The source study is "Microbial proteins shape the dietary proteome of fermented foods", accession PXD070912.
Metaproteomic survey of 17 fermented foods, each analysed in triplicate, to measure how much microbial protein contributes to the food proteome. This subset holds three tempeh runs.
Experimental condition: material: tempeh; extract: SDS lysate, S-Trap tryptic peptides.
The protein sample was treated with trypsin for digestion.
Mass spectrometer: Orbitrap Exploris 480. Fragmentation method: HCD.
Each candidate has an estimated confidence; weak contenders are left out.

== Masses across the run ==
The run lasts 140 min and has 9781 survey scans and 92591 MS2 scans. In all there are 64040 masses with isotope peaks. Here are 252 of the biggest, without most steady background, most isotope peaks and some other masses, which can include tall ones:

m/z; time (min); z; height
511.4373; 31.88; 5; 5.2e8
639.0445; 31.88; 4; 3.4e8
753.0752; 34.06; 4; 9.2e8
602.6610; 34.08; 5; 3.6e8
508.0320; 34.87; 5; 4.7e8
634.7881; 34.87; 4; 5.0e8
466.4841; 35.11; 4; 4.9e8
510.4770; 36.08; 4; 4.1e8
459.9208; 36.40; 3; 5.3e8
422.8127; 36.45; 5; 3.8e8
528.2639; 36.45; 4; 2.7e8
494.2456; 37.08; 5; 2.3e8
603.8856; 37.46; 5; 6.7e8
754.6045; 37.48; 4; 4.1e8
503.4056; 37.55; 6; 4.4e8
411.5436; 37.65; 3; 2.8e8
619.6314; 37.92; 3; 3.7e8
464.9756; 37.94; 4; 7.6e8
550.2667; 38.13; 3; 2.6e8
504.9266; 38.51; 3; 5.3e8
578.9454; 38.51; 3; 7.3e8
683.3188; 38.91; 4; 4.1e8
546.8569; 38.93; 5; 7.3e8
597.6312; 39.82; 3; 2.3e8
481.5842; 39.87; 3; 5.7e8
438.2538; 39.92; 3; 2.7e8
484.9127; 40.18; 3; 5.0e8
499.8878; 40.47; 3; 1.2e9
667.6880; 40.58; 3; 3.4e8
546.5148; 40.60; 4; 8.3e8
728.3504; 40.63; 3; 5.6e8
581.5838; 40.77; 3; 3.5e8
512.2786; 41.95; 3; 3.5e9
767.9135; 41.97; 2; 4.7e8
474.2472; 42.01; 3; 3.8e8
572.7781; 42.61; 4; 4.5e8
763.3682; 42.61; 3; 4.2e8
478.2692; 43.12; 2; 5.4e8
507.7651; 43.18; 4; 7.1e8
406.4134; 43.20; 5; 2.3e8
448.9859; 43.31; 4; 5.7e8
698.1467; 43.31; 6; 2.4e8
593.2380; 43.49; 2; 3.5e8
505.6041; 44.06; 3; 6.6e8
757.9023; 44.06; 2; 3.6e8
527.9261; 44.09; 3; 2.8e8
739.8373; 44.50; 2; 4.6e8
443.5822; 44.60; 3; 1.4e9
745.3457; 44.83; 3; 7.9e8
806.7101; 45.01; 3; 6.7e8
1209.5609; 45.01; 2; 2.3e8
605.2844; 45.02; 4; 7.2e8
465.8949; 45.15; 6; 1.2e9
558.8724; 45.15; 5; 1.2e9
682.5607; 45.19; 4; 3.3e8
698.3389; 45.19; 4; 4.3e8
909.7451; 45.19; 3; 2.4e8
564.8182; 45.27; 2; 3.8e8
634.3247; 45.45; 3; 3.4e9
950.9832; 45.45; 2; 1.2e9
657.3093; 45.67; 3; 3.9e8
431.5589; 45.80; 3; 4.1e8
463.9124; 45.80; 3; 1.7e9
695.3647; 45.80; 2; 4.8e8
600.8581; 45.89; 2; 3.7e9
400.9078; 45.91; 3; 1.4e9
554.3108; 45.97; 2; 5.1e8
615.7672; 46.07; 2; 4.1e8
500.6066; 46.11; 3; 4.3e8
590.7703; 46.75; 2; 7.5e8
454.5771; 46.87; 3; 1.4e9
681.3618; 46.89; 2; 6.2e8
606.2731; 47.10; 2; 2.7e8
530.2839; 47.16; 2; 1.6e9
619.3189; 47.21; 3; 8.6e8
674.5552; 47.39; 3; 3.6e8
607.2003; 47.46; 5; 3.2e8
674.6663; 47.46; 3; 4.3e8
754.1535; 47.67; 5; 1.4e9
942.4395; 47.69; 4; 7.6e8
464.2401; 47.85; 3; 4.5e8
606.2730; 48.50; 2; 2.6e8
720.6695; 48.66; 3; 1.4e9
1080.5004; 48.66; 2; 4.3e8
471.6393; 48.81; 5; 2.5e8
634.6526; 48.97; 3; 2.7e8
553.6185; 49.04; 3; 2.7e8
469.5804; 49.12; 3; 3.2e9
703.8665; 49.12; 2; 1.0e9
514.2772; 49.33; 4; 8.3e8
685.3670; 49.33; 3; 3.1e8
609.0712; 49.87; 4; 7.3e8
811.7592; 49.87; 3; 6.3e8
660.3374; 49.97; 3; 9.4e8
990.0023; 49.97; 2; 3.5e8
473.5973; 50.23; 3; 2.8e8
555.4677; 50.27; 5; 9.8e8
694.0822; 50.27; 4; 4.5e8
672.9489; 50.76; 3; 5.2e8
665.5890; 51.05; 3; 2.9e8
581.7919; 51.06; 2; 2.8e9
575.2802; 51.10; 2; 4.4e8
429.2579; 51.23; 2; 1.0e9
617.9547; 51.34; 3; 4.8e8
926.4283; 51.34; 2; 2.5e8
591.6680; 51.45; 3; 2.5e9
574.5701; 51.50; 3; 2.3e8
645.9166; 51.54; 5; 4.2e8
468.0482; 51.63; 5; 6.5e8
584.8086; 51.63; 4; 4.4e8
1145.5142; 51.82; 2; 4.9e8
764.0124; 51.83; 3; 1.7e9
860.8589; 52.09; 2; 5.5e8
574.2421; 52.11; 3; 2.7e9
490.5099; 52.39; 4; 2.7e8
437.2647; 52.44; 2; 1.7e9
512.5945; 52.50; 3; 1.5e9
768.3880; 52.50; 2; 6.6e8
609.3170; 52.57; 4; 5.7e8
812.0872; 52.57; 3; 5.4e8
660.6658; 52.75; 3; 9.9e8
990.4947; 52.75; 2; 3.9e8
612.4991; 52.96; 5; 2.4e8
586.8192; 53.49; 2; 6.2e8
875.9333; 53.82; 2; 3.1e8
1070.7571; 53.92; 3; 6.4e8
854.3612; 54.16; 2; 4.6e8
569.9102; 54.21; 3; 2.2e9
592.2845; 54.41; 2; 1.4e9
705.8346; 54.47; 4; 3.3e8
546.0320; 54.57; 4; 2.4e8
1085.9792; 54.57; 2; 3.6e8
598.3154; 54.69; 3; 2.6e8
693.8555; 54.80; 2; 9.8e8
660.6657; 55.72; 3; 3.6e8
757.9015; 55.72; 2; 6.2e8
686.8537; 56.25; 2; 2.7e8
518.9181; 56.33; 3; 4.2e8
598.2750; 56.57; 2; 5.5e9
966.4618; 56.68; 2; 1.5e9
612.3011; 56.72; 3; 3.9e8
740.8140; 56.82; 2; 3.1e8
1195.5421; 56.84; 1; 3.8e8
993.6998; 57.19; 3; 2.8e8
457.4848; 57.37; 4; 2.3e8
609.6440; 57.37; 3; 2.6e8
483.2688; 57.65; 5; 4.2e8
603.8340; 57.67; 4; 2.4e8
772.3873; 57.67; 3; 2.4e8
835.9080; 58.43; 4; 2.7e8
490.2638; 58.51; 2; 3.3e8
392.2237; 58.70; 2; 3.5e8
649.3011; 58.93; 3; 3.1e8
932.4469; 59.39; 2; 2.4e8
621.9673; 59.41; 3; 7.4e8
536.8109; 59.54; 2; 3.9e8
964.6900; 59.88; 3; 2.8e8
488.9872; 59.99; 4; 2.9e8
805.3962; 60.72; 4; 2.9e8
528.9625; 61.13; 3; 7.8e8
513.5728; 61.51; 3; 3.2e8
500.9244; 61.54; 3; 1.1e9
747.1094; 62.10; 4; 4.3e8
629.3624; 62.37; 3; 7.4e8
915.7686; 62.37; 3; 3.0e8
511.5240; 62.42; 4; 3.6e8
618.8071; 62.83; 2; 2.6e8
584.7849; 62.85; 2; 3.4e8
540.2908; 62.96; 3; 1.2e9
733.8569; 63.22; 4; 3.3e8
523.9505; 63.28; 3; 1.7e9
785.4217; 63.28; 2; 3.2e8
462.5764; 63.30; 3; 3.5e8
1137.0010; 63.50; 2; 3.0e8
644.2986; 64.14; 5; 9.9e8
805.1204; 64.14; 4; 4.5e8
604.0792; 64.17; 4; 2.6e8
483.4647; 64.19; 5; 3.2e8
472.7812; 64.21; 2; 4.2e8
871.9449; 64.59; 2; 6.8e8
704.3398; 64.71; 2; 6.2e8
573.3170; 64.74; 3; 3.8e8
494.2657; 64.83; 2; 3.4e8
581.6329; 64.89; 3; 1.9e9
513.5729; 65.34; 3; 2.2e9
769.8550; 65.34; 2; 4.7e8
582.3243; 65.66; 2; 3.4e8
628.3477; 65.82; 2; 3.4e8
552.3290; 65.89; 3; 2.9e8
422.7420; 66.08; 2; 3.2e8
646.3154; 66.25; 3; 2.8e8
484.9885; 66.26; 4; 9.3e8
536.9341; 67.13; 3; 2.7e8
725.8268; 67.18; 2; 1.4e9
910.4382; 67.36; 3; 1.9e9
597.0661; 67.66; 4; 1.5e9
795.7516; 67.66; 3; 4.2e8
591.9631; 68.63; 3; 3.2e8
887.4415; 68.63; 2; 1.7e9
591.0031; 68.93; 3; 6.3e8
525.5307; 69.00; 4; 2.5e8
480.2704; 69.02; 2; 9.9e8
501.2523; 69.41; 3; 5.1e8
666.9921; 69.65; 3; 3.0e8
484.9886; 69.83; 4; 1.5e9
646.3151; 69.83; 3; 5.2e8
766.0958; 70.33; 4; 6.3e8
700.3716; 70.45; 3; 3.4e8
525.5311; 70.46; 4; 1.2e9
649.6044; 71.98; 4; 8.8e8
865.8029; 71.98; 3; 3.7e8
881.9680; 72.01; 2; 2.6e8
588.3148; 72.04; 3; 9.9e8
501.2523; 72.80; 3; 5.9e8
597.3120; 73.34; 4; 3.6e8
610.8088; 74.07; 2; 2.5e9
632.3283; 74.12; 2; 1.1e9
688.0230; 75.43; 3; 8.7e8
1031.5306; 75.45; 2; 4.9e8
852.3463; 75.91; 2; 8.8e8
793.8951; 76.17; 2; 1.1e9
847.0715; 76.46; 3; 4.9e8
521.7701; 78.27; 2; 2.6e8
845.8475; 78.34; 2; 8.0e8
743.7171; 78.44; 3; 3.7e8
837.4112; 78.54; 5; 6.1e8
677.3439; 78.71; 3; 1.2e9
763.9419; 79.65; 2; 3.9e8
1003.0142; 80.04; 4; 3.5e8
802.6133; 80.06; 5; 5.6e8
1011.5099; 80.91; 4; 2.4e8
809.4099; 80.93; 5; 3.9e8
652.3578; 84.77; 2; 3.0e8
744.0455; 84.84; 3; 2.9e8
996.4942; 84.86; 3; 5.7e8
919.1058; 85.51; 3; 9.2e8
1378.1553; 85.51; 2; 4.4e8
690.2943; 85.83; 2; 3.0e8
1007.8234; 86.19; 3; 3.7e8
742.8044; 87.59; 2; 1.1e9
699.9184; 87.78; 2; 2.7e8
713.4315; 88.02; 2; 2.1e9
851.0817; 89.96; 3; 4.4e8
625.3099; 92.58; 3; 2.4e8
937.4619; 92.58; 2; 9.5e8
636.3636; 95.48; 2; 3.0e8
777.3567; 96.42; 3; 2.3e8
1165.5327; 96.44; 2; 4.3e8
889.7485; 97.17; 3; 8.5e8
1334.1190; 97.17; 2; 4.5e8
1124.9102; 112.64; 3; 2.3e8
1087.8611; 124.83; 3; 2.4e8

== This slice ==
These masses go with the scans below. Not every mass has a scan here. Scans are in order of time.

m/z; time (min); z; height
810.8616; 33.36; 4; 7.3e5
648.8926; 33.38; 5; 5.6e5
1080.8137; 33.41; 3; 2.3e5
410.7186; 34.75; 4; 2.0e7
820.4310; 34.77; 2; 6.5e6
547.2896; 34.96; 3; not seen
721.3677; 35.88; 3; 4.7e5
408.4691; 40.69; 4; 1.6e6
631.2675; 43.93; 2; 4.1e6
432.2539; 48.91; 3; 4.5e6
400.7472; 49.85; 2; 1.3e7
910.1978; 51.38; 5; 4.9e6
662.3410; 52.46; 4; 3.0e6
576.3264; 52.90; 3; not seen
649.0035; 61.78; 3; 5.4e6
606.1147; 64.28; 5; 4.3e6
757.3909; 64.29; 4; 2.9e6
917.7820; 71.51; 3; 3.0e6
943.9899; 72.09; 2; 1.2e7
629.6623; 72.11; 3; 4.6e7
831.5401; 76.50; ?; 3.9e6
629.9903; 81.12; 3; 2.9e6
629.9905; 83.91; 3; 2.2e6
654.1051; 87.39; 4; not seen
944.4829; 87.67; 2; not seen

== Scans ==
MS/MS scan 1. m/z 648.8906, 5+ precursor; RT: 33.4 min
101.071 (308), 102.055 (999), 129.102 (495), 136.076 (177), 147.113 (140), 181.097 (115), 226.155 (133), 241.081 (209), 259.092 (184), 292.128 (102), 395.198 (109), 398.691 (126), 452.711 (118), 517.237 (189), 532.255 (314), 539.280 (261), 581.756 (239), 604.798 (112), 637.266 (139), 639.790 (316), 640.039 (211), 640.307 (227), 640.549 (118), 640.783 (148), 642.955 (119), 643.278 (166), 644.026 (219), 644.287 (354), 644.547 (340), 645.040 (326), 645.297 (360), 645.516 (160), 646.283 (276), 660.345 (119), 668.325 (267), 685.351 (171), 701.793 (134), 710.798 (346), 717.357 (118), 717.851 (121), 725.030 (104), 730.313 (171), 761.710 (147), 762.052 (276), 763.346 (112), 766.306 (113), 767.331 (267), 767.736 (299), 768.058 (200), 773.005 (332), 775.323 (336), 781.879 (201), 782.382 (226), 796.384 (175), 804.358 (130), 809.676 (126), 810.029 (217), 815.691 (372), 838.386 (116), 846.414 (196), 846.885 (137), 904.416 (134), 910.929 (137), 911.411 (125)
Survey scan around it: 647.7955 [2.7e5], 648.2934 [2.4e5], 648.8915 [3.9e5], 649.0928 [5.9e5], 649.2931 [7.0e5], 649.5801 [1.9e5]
Sequence: KPPTDEQQQRPQEEEEEEEDEKPQC(cam)K, probability 99%
Fragment ions: 101.071 imm. Q, 102.055 imm. E, 129.102 y1-H2O, 147.113 y1, 226.155 b2, 241.081 int. EE-H2O, 259.092 int. EE, 395.198 y6++, 398.691 b7++, 452.711 y7++, 517.237 y8++, 532.255 y4, 539.280 b5, 581.756 y9++, 604.798 b10++, 637.266 y10-H2O++, 645.297 p-H2O^5, 646.283 y10++, 660.345 y5, 668.325 b6, 701.793 y11-H2O++, 710.798 y11++, 717.357 b12++, 730.313 y17+++, 766.306 y12-H2O++, 773.005 y18+++, 775.323 y12++, 781.879 b13++, 782.382 b13++ iso1, 796.384 b7, 815.691 y19+++, 846.414 b14++, 904.416 y7, 910.929 b15++

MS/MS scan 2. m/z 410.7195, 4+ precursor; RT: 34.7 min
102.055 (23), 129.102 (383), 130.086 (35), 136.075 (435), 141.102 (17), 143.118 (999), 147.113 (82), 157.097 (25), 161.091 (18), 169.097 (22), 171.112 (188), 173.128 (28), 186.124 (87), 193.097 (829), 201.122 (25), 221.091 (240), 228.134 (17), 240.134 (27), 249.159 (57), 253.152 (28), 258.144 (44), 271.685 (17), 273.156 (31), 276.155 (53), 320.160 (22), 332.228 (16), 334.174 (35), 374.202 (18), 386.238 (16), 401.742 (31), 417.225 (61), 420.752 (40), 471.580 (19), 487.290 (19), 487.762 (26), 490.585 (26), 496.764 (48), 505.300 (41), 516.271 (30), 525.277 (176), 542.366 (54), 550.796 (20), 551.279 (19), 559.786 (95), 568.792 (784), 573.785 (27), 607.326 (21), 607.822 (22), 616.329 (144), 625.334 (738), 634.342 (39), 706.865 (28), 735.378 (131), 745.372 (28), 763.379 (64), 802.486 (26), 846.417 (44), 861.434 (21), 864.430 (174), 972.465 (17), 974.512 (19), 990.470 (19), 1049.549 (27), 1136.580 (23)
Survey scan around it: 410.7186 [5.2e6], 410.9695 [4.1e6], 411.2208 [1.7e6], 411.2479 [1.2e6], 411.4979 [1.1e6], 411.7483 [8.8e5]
Sequence: AVGYLSGKTEETKEK, probability 99%
Fragment ions: 102.055 imm. E, 129.102 y1-H2O, 130.086 y1-NH3, 136.075 imm. Y, 143.118 a2, 147.113 y1, 157.097 int. VG, 171.112 b2, 173.128 int. LS-CO, 186.124 int. GK, 193.097 int. GY-CO, 201.122 int. LS, 221.091 int. GY, 228.134 b3, 253.152 y4++, 258.144 y2-H2O, 273.156 int. SGK, 276.155 y2, 320.160 int. VGY, 334.174 int. GYL, 374.202 int. SGKT, 386.238 y3-H2O, 417.225 y11+++, 471.580 y12+++, 487.290 y4-H2O, 487.762 y8-H2O++, 490.585 y13+++, 496.764 y8++, 505.300 y4, 516.271 y9-H2O++, 525.277 y9++, 559.786 y10-H2O++, 568.792 y10++, 616.329 y5-H2O, 625.334 y11++, 634.342 y5, 706.865 y12++, 735.378 y13++, 745.372 y6-H2O, 763.379 y6, 846.417 y7-H2O, 864.430 y7, 974.512 y8-H2O, 1049.549 y9, 1136.580 y10

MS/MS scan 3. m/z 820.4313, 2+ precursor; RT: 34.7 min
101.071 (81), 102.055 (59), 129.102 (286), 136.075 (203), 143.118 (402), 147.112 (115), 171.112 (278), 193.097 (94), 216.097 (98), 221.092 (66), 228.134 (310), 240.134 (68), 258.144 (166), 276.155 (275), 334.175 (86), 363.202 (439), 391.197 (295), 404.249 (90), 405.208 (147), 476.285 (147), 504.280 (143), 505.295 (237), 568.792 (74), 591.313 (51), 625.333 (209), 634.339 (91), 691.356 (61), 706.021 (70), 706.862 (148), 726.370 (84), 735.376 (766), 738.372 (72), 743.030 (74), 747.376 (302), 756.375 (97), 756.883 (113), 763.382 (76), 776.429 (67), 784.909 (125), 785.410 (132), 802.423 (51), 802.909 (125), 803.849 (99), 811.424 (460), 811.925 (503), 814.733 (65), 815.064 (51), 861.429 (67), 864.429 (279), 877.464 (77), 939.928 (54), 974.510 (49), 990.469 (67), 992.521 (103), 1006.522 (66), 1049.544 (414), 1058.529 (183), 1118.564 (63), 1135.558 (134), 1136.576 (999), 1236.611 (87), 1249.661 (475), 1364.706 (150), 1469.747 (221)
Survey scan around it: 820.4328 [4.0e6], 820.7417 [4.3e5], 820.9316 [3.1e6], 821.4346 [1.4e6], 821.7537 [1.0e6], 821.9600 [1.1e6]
The same neutral mass as scan 2, at another charge and at about the same time. Shared peaks include scan 2's y6, y7, y9, y10, y10++, y11++, y12++ and y13++.
Sequence: AVGYLSGKTEETKEK, probability 99%
Fragment ions: 102.055 imm. E, 129.102 y1-H2O, 136.075 imm. Y, 143.118 a2, 147.112 y1, 171.112 b2, 193.097 int. GY-CO, 221.092 int. GY, 228.134 b3, 258.144 y2-H2O, 276.155 y2, 334.175 int. GYL, 363.202 a4, 391.197 b4, 404.249 y3, 476.285 a5, 504.280 b5, 505.295 y4, 568.792 y10++, 591.313 b6, 625.333 y11++, 634.339 y5, 706.862 y12++, 726.370 y13-H2O++, 735.376 y13++, 738.372 b14-H2O++, 747.376 b14++, 763.382 y6, 776.429 b8, 784.909 y14++, 785.410 y14++ iso1, 811.424 p-H2O++, 811.925 p-H2O++ iso1, 864.429 y7, 974.510 y8-H2O, 992.521 y8, 1006.522 b10, 1049.544 y9, 1118.564 y10-H2O, 1135.558 b11, 1136.576 y10, 1236.611 b12, 1249.661 y11, 1364.706 b13, 1469.747 y13

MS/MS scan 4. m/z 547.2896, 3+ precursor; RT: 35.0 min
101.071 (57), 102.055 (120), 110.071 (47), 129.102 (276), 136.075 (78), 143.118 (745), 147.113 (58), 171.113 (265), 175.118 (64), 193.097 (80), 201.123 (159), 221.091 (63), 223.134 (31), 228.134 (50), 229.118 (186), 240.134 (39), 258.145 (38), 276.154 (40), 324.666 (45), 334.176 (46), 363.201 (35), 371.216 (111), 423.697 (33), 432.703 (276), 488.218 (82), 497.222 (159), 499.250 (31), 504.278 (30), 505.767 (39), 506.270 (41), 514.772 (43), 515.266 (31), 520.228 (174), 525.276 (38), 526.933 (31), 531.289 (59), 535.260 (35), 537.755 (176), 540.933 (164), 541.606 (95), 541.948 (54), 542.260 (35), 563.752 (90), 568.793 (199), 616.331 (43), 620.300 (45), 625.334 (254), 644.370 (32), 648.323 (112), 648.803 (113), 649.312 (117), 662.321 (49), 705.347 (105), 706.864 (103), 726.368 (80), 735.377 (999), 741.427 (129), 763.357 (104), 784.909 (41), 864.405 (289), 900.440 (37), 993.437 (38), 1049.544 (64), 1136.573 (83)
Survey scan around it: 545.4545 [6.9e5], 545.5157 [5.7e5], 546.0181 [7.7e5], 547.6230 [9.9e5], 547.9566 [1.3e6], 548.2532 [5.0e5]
Same neutral mass as scan 3, at another charge and at about the same time. The peaks in common include that scan's y2, y9, y10, y10++, y11++, y12++, y13++ and y14++.
Sequence: AVGYLSGKTEETKEK, probability 99%
Fragment ions: 102.055 imm. E, 129.102 y1-H2O, 136.075 imm. Y, 143.118 a2, 147.113 y1, 171.113 b2, 193.097 int. GY-CO, 201.123 int. LS, 221.091 int. GY, 228.134 b3, 258.145 y2-H2O, 276.154 y2, 334.176 int. GYL, 504.278 b5, 525.276 y9++, 541.606 p-NH3+++, 568.793 y10++, 616.331 y5-H2O, 625.334 y11++, 706.864 y12++, 726.368 y13-H2O++, 735.377 y13++, 784.909 y14++, 1049.544 y9, 1136.573 y10

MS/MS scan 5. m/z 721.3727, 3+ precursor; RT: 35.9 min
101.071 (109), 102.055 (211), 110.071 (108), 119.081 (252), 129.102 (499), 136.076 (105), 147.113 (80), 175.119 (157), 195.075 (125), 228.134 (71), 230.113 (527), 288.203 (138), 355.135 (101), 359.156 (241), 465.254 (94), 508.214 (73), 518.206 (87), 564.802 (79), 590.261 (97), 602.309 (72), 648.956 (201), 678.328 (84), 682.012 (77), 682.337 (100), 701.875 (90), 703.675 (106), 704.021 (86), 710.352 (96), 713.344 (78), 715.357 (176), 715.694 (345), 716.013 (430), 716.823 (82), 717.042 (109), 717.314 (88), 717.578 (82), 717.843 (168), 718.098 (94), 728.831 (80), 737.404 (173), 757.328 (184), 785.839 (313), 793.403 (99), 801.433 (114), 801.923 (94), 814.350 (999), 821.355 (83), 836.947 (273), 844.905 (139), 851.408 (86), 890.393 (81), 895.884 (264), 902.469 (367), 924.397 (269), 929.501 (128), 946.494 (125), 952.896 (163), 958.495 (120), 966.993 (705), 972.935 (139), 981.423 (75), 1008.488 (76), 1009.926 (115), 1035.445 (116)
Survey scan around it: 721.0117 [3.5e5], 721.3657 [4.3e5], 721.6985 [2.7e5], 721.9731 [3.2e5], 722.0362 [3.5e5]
Sequence: TQEMAQAAKEKTQQTAQAAK, probability 90%
Fragment ions: 101.071 imm. Q, 102.055 imm. E, 129.102 y1-H2O, 147.113 y1, 230.113 b2, 359.156 b3, 715.357 p-H2O+++, 715.694 p-NH3+++, 737.404 y14++, 801.433 y15++, 836.947 y16++, 902.469 y17++, 946.494 y9, 966.993 y18++, 1008.488 b19++

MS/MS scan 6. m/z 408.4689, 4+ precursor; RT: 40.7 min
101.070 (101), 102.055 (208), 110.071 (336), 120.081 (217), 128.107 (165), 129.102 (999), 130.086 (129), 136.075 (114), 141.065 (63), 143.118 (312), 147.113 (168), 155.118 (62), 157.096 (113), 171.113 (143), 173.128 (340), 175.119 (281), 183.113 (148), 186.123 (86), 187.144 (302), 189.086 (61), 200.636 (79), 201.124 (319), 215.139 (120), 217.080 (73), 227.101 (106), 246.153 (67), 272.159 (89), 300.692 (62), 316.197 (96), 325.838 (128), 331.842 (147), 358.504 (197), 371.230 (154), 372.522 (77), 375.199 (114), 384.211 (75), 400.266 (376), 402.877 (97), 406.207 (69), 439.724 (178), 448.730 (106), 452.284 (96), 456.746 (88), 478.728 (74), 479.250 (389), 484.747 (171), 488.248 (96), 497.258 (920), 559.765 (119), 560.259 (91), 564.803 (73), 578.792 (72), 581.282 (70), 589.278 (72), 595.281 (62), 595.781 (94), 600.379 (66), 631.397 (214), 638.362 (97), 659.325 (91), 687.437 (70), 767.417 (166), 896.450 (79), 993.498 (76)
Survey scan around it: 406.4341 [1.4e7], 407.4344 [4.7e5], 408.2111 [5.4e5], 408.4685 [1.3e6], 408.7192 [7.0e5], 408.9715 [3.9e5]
Sequence: unassigned

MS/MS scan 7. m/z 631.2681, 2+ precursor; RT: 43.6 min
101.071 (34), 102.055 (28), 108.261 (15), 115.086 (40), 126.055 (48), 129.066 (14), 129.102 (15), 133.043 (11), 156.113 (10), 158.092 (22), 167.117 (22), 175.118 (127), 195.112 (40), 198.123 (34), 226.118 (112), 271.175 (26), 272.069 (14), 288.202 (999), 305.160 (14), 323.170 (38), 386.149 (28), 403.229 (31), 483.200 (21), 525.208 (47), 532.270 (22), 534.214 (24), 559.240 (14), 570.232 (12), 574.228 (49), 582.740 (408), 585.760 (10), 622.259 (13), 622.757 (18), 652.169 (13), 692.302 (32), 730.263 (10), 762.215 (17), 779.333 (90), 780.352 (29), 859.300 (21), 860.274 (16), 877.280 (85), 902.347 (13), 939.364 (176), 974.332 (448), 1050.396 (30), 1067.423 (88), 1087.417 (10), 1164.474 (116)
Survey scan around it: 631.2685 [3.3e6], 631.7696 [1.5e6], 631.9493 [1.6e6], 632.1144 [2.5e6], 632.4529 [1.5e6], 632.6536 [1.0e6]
Sequence: PPQC(cam)SC(cam)EDIR, probability 99%
Fragment ions: 101.071 imm. Q, 102.055 imm. E, 133.043 imm. C(cam), 158.092 y1-NH3, 167.117 a2, 175.118 y1, 195.112 b2, 198.123 int. PQ-CO, 226.118 int. PQ, 271.175 y2-NH3, 288.202 y2, 305.160 b3-H2O, 323.170 b3, 386.149 int. PQC(cam), 403.229 y3, 483.200 b4, 525.208 y8-H2O++, 532.270 y4, 534.214 y8++, 570.232 b5, 574.228 y9-NH3++, 582.740 y9++, 622.259 p-H2O++, 622.757 p-NH3++, 692.302 y5, 730.263 b6, 779.333 y6, 859.300 b7, 939.364 y7, 974.332 b8, 1050.396 y8-NH3, 1067.423 y8, 1087.417 b9, 1164.474 y9

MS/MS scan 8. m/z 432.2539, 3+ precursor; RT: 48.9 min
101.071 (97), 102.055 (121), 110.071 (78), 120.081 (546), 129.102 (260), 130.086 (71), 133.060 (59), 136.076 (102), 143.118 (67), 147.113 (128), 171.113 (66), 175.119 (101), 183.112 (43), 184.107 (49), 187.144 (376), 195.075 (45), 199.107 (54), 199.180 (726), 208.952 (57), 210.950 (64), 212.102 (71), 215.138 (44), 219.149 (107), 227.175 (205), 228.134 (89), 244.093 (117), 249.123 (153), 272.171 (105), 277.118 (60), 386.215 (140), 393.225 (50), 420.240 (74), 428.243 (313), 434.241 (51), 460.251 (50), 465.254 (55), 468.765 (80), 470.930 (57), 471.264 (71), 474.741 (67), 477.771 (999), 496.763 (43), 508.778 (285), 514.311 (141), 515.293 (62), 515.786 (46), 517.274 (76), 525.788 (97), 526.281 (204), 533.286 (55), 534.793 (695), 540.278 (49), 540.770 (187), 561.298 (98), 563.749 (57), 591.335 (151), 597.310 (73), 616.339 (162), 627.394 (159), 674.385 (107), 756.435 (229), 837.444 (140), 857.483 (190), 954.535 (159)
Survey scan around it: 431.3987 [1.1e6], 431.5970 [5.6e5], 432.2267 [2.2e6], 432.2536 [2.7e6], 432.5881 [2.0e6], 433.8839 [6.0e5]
Sequence: LLNPTELKNPR, probability 99%
Fragment ions: 102.055 imm. E, 171.113 int. PT-CO, 175.119 y1, 184.107 int. NP-CO, 199.107 int. PT, 199.180 a2, 212.102 int. NP, 227.175 b2, 228.134 int. LN, 272.171 y2, 386.215 y3, 420.240 y7-H2O++, 468.765 y8-H2O++, 477.771 y8++, 514.311 y4, 525.788 y9-H2O++, 526.281 y9-NH3++, 534.793 y9++, 591.335 y10++, 627.394 y5, 756.435 y6, 857.483 y7, 954.535 y8

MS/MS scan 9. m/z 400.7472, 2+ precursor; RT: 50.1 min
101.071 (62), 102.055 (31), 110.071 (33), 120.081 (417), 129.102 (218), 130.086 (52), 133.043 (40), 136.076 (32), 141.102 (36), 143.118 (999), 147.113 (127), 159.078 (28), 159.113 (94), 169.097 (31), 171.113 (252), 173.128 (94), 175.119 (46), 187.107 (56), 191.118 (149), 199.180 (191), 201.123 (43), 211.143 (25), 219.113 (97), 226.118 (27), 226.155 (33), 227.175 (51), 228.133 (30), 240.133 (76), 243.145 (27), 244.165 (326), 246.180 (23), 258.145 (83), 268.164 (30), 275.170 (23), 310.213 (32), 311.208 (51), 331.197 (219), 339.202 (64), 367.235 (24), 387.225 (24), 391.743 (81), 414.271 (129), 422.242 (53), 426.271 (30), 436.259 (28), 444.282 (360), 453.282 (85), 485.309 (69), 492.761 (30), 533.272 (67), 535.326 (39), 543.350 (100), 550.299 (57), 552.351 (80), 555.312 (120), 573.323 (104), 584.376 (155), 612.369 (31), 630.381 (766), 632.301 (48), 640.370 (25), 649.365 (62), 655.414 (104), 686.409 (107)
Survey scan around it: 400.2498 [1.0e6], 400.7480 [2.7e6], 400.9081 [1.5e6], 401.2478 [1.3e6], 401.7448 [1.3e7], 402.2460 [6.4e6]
Sequence: GLSVISPK, probability 99%
Fragment ions: 129.102 y1-H2O, 130.086 y1-NH3, 143.118 a2, 147.113 y1, 159.113 int. SV-CO, 169.097 int. SV-H2O, 171.113 b2, 173.128 int. LS-CO, 187.107 int. SV, 201.123 int. LS, 226.155 y2-H2O, 240.133 b3-H2O, 244.165 y2, 258.145 b3, 331.197 y3, 339.202 b4-H2O, 387.225 int. SVIS, 391.743 p-H2O++, 426.271 y4-H2O, 444.282 y4, 543.350 y5, 612.369 y6-H2O, 630.381 y6

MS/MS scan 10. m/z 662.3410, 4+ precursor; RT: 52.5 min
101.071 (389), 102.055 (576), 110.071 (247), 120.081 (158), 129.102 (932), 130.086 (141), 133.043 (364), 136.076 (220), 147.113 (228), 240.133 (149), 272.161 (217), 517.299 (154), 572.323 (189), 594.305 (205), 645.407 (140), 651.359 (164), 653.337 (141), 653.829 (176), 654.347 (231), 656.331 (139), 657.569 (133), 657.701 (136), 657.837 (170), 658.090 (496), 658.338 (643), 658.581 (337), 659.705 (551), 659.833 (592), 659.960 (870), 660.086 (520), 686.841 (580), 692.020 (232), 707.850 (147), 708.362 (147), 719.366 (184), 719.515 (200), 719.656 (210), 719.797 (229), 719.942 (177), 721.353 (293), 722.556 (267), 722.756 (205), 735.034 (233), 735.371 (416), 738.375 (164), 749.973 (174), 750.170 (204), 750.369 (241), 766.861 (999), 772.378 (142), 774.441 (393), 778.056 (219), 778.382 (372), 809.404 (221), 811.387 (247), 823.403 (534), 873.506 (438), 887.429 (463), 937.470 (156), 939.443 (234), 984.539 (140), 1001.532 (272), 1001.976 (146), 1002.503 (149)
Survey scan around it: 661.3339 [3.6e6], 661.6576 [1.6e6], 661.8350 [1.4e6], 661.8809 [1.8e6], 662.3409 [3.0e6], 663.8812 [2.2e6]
Sequence: TRTDLLSREDQGC(cam)IQVEKLQEK, probability 90%
Fragment ions: 101.071 imm. Q, 102.055 imm. E, 129.102 y1-H2O, 130.086 y1-NH3, 133.043 imm. C(cam), 147.113 y1, 517.299 y4, 594.305 b10++, 657.837 p-H2O++++, 658.090 p-NH3++++, 658.338 b11++, 686.841 b12++, 766.861 b13++, 774.441 y6, 823.403 b14++, 873.506 y7, 887.429 b15++, 984.539 y8-NH3

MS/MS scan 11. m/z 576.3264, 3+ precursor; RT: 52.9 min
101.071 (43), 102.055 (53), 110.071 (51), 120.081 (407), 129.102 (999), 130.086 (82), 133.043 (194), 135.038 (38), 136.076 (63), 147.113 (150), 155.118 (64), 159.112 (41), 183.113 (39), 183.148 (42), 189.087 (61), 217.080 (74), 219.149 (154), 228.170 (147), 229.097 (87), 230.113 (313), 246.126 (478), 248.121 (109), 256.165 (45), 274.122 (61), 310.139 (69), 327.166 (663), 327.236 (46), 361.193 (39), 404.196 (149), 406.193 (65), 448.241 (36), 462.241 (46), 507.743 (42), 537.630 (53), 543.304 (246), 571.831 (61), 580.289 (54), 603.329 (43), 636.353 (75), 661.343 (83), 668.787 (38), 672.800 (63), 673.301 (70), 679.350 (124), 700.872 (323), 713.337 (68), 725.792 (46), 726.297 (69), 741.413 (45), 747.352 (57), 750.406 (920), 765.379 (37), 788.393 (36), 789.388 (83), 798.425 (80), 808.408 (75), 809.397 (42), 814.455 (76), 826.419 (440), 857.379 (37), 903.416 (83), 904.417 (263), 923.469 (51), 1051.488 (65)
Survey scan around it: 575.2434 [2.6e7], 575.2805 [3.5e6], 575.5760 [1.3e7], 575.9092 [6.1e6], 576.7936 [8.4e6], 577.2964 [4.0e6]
Sequence: VKVEESRPGAIAETLK, probability 90%
Fragment ions: 102.055 imm. E, 129.102 y1-H2O, 130.086 y1-NH3, 147.113 y1, 155.118 b3-H2O++, 228.170 b2, 256.165 int. AIA, 327.236 b3, 543.304 y15+++, 571.831 y11++, 636.353 y12++, 700.872 y13++, 750.406 y14++, 814.455 y15++

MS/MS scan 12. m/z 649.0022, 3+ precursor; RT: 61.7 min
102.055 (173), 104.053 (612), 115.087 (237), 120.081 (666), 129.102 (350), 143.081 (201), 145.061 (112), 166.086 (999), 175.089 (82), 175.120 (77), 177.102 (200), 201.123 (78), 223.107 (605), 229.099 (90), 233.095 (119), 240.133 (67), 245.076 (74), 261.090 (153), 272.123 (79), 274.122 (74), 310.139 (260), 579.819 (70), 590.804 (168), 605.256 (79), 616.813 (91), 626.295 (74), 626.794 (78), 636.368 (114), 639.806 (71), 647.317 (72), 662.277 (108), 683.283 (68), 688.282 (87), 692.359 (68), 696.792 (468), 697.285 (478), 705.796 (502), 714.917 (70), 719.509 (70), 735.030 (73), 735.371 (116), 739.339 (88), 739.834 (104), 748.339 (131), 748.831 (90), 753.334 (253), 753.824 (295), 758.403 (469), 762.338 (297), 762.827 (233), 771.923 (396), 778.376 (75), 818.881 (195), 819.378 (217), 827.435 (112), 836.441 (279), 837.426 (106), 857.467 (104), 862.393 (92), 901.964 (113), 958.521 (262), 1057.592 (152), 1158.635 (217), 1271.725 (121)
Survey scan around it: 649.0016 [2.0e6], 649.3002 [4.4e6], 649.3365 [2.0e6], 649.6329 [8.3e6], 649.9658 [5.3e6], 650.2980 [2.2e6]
Sequence: AAMEN(deam)GVLTVTVPKEEQK, probability 95%
Fragment ions: 102.055 imm. E, 104.053 imm. M, 115.087 a2, 129.102 y1-H2O, 143.081 b2, 272.123 int. N(deam)GV, 274.122 b3, 579.819 y10++, 636.368 y11++, 758.403 y6, 771.923 y14++, 827.435 y15-H2O++, 836.441 y15++, 857.467 y7, 901.964 y16++, 958.521 y8, 1057.592 y9, 1158.635 y10, 1271.725 y11

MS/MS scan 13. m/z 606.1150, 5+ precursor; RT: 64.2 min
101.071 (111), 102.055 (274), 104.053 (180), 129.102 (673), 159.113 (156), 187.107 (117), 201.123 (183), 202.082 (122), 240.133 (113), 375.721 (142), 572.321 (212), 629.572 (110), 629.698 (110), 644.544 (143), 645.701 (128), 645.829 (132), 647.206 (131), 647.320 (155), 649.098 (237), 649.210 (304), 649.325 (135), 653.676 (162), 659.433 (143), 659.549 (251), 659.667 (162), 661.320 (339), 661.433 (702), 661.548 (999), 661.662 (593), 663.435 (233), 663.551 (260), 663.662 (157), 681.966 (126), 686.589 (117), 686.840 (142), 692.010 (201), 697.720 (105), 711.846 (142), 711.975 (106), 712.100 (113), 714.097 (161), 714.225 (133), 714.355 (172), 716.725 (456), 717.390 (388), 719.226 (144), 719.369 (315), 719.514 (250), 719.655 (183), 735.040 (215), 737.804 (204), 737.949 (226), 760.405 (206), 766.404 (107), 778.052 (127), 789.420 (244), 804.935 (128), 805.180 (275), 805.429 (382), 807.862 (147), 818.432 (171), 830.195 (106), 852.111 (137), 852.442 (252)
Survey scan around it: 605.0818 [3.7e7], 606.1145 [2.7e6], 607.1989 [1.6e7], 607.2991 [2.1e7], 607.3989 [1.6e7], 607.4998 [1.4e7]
Sequence: VSGTQTSSMGVEQDKGVSVKDYLVDKLR, probability 90%
Fragment ions: 101.071 imm. Q, 102.055 imm. E, 104.053 imm. M, 159.113 a2, 187.107 b2, 661.320 b7, 697.720 y18+++, 716.725 y19+++, 760.405 y20+++, 789.420 y21+++, 818.432 y22+++, 852.111 y23+++, 852.442 y23+++ iso1

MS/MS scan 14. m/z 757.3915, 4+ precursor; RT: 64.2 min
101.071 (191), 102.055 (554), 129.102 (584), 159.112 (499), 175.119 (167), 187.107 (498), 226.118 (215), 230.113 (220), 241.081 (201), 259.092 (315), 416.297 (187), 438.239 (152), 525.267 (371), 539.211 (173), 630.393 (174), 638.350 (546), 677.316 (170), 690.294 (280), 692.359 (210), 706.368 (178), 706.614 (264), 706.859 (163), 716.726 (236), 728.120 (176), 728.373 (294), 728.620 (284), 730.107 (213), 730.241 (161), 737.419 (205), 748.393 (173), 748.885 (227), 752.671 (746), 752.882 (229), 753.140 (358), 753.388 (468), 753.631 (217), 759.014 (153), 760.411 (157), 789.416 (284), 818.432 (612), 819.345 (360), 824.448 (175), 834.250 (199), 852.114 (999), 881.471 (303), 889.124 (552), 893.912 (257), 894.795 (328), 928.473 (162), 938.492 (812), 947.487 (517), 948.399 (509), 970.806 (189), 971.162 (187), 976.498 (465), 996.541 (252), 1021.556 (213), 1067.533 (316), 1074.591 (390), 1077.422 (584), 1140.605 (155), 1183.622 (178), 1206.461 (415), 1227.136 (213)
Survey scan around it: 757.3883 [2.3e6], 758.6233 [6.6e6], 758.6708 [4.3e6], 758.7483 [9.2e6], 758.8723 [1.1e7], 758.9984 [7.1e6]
The same neutral mass as scan 13, at another charge and at about the same time. The peaks in common include scan 13's b2, y19+++, y20+++, y21+++, y22+++ and y23+++.
Sequence: VSGTQTSSMGVEQDKGVSVKDYLVDKLR, probability 99%
Fragment ions: 101.071 imm. Q, 102.055 imm. E, 159.112 a2, 175.119 y1, 187.107 b2, 226.118 b3-H2O, 416.297 y3, 630.393 y5, 716.726 y19+++, 737.419 y13-H2O++, 752.882 p-H2O++++, 753.140 p-NH3++++, 753.388 p-NH3++++ iso1, 760.411 y20+++, 789.416 y21+++, 818.432 y22+++, 852.114 y23+++, 894.795 y24+++, 928.473 y25+++, 947.487 y26+++, 976.498 y27+++, 996.541 y17++, 1021.556 y8, 1074.591 y19++, 1183.622 y21++, 1227.136 y22++

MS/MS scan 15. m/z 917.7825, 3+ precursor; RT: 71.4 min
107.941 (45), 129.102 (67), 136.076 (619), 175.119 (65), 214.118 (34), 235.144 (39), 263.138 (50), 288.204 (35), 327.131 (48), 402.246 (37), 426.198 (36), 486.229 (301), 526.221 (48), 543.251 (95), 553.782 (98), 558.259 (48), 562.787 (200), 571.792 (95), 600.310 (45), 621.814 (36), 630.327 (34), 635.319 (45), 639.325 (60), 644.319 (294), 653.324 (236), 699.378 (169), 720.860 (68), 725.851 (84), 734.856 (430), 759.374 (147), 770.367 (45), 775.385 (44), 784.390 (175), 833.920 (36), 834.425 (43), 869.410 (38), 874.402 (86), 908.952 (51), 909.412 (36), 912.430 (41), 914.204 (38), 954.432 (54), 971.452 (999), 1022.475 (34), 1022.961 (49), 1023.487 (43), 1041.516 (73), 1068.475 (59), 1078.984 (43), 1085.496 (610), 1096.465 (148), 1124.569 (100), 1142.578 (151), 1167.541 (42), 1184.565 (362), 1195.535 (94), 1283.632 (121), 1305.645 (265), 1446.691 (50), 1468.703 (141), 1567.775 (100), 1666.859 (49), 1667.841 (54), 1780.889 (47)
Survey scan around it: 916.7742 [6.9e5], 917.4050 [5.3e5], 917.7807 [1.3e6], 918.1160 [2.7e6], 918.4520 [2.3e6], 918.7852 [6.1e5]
Sequence: SGDALRVPSGTTYYVVNPDNNENLR, probability 99%
Fragment ions: 136.076 imm. Y, 175.119 y1, 214.118 int. VN, 235.144 int. YV-CO, 263.138 int. YV, 288.204 y2, 327.131 int. YY, 402.246 y3, 426.198 b5-H2O, 486.229 y8++, 543.251 y9++, 562.787 b12-H2O++, 571.792 b12++, 600.310 b6, 644.319 b13-H2O++, 653.324 b13++, 699.378 b7, 725.851 b14-H2O++, 734.856 b14++, 759.374 y6, 775.385 b15-H2O++, 784.390 b15++, 833.920 b16++, 834.425 b16++ iso1, 874.402 y7, 954.432 y8-NH3, 971.452 y8, 1068.475 y9-NH3, 1085.496 y9, 1124.569 b12-H2O, 1142.578 b12, 1167.541 y10-NH3, 1184.565 y10, 1283.632 y11, 1305.645 b13, 1446.691 y12, 1468.703 b14, 1567.775 b15, 1780.889 b17

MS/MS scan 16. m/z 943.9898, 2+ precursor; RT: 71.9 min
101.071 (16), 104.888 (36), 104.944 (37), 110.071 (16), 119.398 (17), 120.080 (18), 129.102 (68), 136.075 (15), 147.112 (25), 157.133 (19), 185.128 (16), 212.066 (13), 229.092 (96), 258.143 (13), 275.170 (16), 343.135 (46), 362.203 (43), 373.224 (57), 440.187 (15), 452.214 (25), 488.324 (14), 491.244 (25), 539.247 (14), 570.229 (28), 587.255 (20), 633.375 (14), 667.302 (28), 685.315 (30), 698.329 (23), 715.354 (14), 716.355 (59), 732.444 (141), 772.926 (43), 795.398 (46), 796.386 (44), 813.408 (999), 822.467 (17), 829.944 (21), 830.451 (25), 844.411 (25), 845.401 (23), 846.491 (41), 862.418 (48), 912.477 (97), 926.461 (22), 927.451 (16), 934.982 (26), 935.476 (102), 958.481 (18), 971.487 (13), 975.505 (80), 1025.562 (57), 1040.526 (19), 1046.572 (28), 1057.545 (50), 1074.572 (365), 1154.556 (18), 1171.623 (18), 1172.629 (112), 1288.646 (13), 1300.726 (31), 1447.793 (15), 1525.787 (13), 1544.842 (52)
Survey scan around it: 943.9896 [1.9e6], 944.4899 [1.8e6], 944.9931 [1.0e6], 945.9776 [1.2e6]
Sequence: NNNPFKFLVPPQESQK, probability 99%
Fragment ions: 101.071 imm. Q, 120.080 imm. F, 129.102 y1-H2O, 147.112 y1, 212.066 b2-NH3, 229.092 b2, 258.143 y2-NH3, 275.170 y2, 343.135 b3, 362.203 y3, 373.224 int. PFK, 440.187 b4, 452.214 int. PPQE, 488.324 int. KFLV, 491.244 y4, 539.247 int. PPQES, 570.229 b5-NH3, 587.255 b5, 633.375 int. PFKFL, 667.302 int. PPQESQ, 698.329 b6-NH3, 715.354 b6, 716.355 y6, 732.444 int. PFKFLV, 772.926 y13++, 795.398 y7-H2O, 796.386 y7-NH3, 813.408 y7, 829.944 y14++, 830.451 y14++ iso1, 844.411 b7-H2O, 862.418 b7, 912.477 y8, 934.982 p-H2O++, 935.476 p-NH3++, 958.481 b8-NH3, 975.505 b8, 1025.562 y9, 1046.572 a9, 1057.545 b9-NH3, 1074.572 b9, 1171.623 b10, 1172.629 y10, 1300.726 y11, 1447.793 y12, 1525.787 b13, 1544.842 y13

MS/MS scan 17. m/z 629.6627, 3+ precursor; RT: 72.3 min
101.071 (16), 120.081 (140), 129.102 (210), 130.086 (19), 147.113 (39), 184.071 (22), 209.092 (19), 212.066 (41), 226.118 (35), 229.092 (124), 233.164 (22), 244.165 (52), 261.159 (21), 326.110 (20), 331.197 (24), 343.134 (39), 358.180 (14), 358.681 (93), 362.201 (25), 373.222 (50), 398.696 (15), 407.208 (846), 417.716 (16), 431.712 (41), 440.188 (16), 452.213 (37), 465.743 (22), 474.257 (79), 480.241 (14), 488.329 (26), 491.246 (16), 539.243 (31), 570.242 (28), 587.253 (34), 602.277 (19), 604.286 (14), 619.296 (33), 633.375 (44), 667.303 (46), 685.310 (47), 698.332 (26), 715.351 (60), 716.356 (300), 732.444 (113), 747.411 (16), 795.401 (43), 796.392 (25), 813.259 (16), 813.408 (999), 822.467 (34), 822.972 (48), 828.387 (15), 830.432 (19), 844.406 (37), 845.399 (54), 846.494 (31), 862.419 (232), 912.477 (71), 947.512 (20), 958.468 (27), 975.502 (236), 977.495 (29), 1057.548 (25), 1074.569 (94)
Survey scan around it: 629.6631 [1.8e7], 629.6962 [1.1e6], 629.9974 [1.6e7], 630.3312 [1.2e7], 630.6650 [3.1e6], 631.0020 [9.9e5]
Same neutral mass as scan 16, at another charge and at about the same time. Shared peaks include scan 16's b8, b9, y1, y3, y4, y6, y7 and y8.
Sequence: NNNPFKFLVPPQESQK, probability 99%
Fragment ions: 101.071 imm. Q, 120.081 imm. F, 129.102 y1-H2O, 130.086 y1-NH3, 147.113 y1, 212.066 b2-NH3, 226.118 int. PQ, 229.092 b2, 233.164 int. FL-CO, 261.159 int. FL, 326.110 b3-NH3, 343.134 b3, 358.180 b6++, 358.681 y6++, 362.201 y3, 373.222 int. PFK, 398.696 y7-NH3++, 407.208 y7++, 431.712 b7++, 440.188 b4, 452.213 int. PPQE, 491.246 y4, 539.243 int. PPQES, 587.253 b5, 602.277 y5-NH3, 619.296 y5, 633.375 int. PFKFL, 667.303 int. PPQESQ, 715.351 b6, 716.356 y6, 732.444 int. PFKFLV, 795.401 y7-H2O, 813.408 y7, 844.406 b7-H2O, 845.399 b7-NH3, 862.419 b7, 912.477 y8, 947.512 a8, 958.468 b8-NH3, 975.502 b8, 1057.548 b9-NH3, 1074.569 b9

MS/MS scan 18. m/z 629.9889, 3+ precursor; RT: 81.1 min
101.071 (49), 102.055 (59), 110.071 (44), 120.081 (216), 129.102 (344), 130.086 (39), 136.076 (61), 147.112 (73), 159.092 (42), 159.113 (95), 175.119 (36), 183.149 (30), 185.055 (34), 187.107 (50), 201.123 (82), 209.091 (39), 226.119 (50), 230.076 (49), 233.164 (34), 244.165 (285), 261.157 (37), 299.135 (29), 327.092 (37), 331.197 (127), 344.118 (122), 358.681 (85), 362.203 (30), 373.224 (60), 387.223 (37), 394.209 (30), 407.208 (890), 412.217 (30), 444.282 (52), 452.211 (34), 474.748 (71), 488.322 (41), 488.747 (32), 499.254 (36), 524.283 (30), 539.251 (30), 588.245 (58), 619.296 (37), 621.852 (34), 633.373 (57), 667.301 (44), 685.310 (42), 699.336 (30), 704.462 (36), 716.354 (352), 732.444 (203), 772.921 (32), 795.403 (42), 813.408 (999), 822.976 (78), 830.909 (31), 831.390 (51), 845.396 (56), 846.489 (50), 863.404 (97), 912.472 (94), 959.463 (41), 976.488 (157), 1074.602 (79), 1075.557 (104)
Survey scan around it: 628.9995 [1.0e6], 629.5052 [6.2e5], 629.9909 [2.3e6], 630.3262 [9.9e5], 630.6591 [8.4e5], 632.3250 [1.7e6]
Sequence: N(deam)NNPFKFLVPPQESQK, probability 50%; alternatively NN(deam)NPFKFLVPPQESQK, probability 50%
Fragment ions, taking the likeliest candidate: 101.071 imm. Q, 102.055 imm. E, 120.081 imm. F, 129.102 y1-H2O, 130.086 y1-NH3, 147.112 y1, 226.119 int. PQ, 230.076 b2, 233.164 int. FL-CO, 261.157 int. FL, 327.092 b3-NH3, 344.118 b3, 358.681 y6++, 362.203 y3, 373.224 int. PFK, 407.208 y7++, 452.211 int. PPQE, 488.322 int. KFLV, 488.747 b8++, 588.245 b5, 619.296 y5, 633.373 int. PFKFL, 667.301 int. PPQESQ, 699.336 y6-NH3, 716.354 y6, 732.444 int. PFKFLV, 772.921 y13++, 795.403 y7-H2O, 813.408 y7, 845.396 b7-H2O, 863.404 b7, 912.472 y8, 959.463 b8-NH3, 976.488 b8, 1075.557 b9

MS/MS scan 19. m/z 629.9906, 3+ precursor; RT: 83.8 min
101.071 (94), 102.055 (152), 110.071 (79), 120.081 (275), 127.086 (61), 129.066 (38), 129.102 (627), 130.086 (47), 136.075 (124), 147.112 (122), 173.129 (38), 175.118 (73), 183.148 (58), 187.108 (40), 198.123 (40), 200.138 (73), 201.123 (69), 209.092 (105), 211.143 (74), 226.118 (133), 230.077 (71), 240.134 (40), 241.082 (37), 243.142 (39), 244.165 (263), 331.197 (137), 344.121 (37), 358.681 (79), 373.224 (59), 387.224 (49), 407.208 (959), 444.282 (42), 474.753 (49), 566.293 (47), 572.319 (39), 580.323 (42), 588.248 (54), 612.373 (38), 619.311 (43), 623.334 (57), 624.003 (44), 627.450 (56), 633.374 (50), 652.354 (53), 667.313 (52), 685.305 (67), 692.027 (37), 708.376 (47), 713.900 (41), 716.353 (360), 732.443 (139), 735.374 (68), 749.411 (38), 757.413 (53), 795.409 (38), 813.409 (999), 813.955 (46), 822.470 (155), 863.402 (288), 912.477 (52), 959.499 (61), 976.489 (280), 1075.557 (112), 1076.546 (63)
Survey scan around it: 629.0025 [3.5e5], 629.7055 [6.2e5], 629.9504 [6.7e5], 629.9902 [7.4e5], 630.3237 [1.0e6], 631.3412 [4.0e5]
Sequence: NN(deam)NPFKFLVPPQESQK, probability 50%; alternatively N(deam)NNPFKFLVPPQESQK, probability 50%
Fragment ions, taking the likeliest candidate: 101.071 imm. Q, 102.055 imm. E, 120.081 imm. F, 129.102 y1-H2O, 130.086 y1-NH3, 147.112 y1, 198.123 int. PQ-CO, 226.118 int. PQ, 230.077 b2, 344.121 b3, 358.681 y6++, 373.224 int. PFK, 407.208 y7++, 588.248 b5, 619.311 y5, 633.374 int. PFKFL, 716.353 y6, 732.443 int. PFKFLV, 795.409 y7-H2O, 813.409 y7, 863.402 b7, 912.477 y8, 976.489 b8, 1075.557 b9

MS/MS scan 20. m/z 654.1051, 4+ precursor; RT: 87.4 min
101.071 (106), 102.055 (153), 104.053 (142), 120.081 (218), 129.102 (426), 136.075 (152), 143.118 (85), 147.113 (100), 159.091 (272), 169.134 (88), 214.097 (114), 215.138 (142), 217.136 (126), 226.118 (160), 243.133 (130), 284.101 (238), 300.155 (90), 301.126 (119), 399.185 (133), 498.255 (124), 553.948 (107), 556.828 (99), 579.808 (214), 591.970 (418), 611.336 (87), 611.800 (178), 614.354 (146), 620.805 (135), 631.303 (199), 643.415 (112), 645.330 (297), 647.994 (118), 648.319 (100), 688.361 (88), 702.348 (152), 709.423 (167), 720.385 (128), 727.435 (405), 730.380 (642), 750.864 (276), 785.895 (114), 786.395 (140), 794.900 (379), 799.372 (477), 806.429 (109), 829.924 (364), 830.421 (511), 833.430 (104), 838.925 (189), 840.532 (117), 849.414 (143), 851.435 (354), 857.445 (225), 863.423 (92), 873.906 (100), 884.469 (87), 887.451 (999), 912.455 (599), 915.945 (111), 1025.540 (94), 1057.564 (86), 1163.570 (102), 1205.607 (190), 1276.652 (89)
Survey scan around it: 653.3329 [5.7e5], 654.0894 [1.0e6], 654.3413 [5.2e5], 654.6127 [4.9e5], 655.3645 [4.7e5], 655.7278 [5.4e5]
Sequence: EKGVSLLLPSDVVIADKFAPDANSK, probability 90%
Fragment ions: 102.055 a1, 120.081 imm. F, 129.102 y1-H2O, 147.113 y1, 300.155 int. IAD, 399.185 int. PSDV, 498.255 int. PSDVV, 591.970 y17+++, 611.336 b12-NH3++, 614.354 b6, 631.303 y6, 688.361 y13++, 702.348 y7, 709.423 b7-H2O, 727.435 b7, 786.395 y15-H2O++, 829.924 y16-H2O++, 830.421 y16-NH3++, 838.925 y16++, 840.532 b8, 849.414 y8, 887.451 y17++, 1163.570 y11, 1276.652 y12

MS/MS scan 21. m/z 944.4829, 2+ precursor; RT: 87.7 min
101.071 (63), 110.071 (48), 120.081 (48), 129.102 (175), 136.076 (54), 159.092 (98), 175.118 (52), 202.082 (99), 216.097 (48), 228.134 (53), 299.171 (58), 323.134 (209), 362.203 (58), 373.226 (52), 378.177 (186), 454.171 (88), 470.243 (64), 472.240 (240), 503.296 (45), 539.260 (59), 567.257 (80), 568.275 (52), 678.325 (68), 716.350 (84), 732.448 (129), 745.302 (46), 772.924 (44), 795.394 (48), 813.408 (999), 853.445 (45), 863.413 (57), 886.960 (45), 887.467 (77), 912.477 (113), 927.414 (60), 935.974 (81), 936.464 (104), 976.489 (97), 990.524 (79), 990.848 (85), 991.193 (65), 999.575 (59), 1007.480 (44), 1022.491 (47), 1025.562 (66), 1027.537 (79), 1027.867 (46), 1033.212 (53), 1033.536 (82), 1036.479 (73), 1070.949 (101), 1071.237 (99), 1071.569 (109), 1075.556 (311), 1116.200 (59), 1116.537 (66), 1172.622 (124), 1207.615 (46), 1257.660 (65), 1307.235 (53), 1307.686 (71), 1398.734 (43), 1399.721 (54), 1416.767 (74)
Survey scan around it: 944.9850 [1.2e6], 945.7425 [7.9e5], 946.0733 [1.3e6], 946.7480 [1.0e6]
Relative to scan 17, the neutral mass is about 0.98 Da heavier. Shared peaks include that scan's y3, y7 and y8. Shifted by that mass: that scan's b7 to 863.413, b8 to 976.489, b9 to 1075.556.
Sequence: N(deam)NNPFKFLVPPQESQK, probability 75%; alternatively NN(deam)NPFKFLVPPQESQK, probability 20%; alternatively NNN(deam)PFKFLVPPQESQK, probability 5%
Fragment ions, taking the likeliest candidate: 101.071 imm. Q, 120.081 imm. F, 129.102 y1-H2O, 202.082 a2, 362.203 y3, 373.226 int. PFK, 732.448 int. PFKFLV, 772.924 y13++, 795.394 y7-H2O, 813.408 y7, 863.413 b7, 886.960 y15++, 887.467 y15++ iso1, 912.477 y8, 935.974 p-NH3++, 976.489 b8, 1025.562 y9, 1075.556 b9, 1172.622 b10

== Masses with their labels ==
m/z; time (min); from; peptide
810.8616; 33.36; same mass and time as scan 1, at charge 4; KPPTDEQQQRPQEEEEEEEDEKPQC(cam)K
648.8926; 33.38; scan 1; KPPTDEQQQRPQEEEEEEEDEKPQC(cam)K
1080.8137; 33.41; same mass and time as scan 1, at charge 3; KPPTDEQQQRPQEEEEEEEDEKPQC(cam)K
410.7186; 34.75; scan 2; AVGYLSGKTEETKEK
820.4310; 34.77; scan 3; AVGYLSGKTEETKEK
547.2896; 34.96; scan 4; AVGYLSGKTEETKEK
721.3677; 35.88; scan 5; TQEMAQAAKEKTQQTAQAAK
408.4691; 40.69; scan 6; unknown
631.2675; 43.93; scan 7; PPQC(cam)SC(cam)EDIR
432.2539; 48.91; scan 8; LLNPTELKNPR
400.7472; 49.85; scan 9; GLSVISPK
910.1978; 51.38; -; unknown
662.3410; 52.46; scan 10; TRTDLLSREDQGC(cam)IQVEKLQEK
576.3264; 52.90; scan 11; VKVEESRPGAIAETLK
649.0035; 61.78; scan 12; AAMEN(deam)GVLTVTVPKEEQK
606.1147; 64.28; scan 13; VSGTQTSSMGVEQDKGVSVKDYLVDKLR
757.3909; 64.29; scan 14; VSGTQTSSMGVEQDKGVSVKDYLVDKLR
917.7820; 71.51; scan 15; SGDALRVPSGTTYYVVNPDNNENLR
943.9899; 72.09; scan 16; NNNPFKFLVPPQESQK
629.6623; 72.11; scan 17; NNNPFKFLVPPQESQK
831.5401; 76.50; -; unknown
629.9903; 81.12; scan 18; N(deam)NNPFKFLVPPQESQK (site uncertain)
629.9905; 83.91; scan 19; NN(deam)NPFKFLVPPQESQK (site uncertain)
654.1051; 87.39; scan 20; EKGVSLLLPSDVVIADKFAPDANSK
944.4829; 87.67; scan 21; N(deam)NNPFKFLVPPQESQK (site uncertain)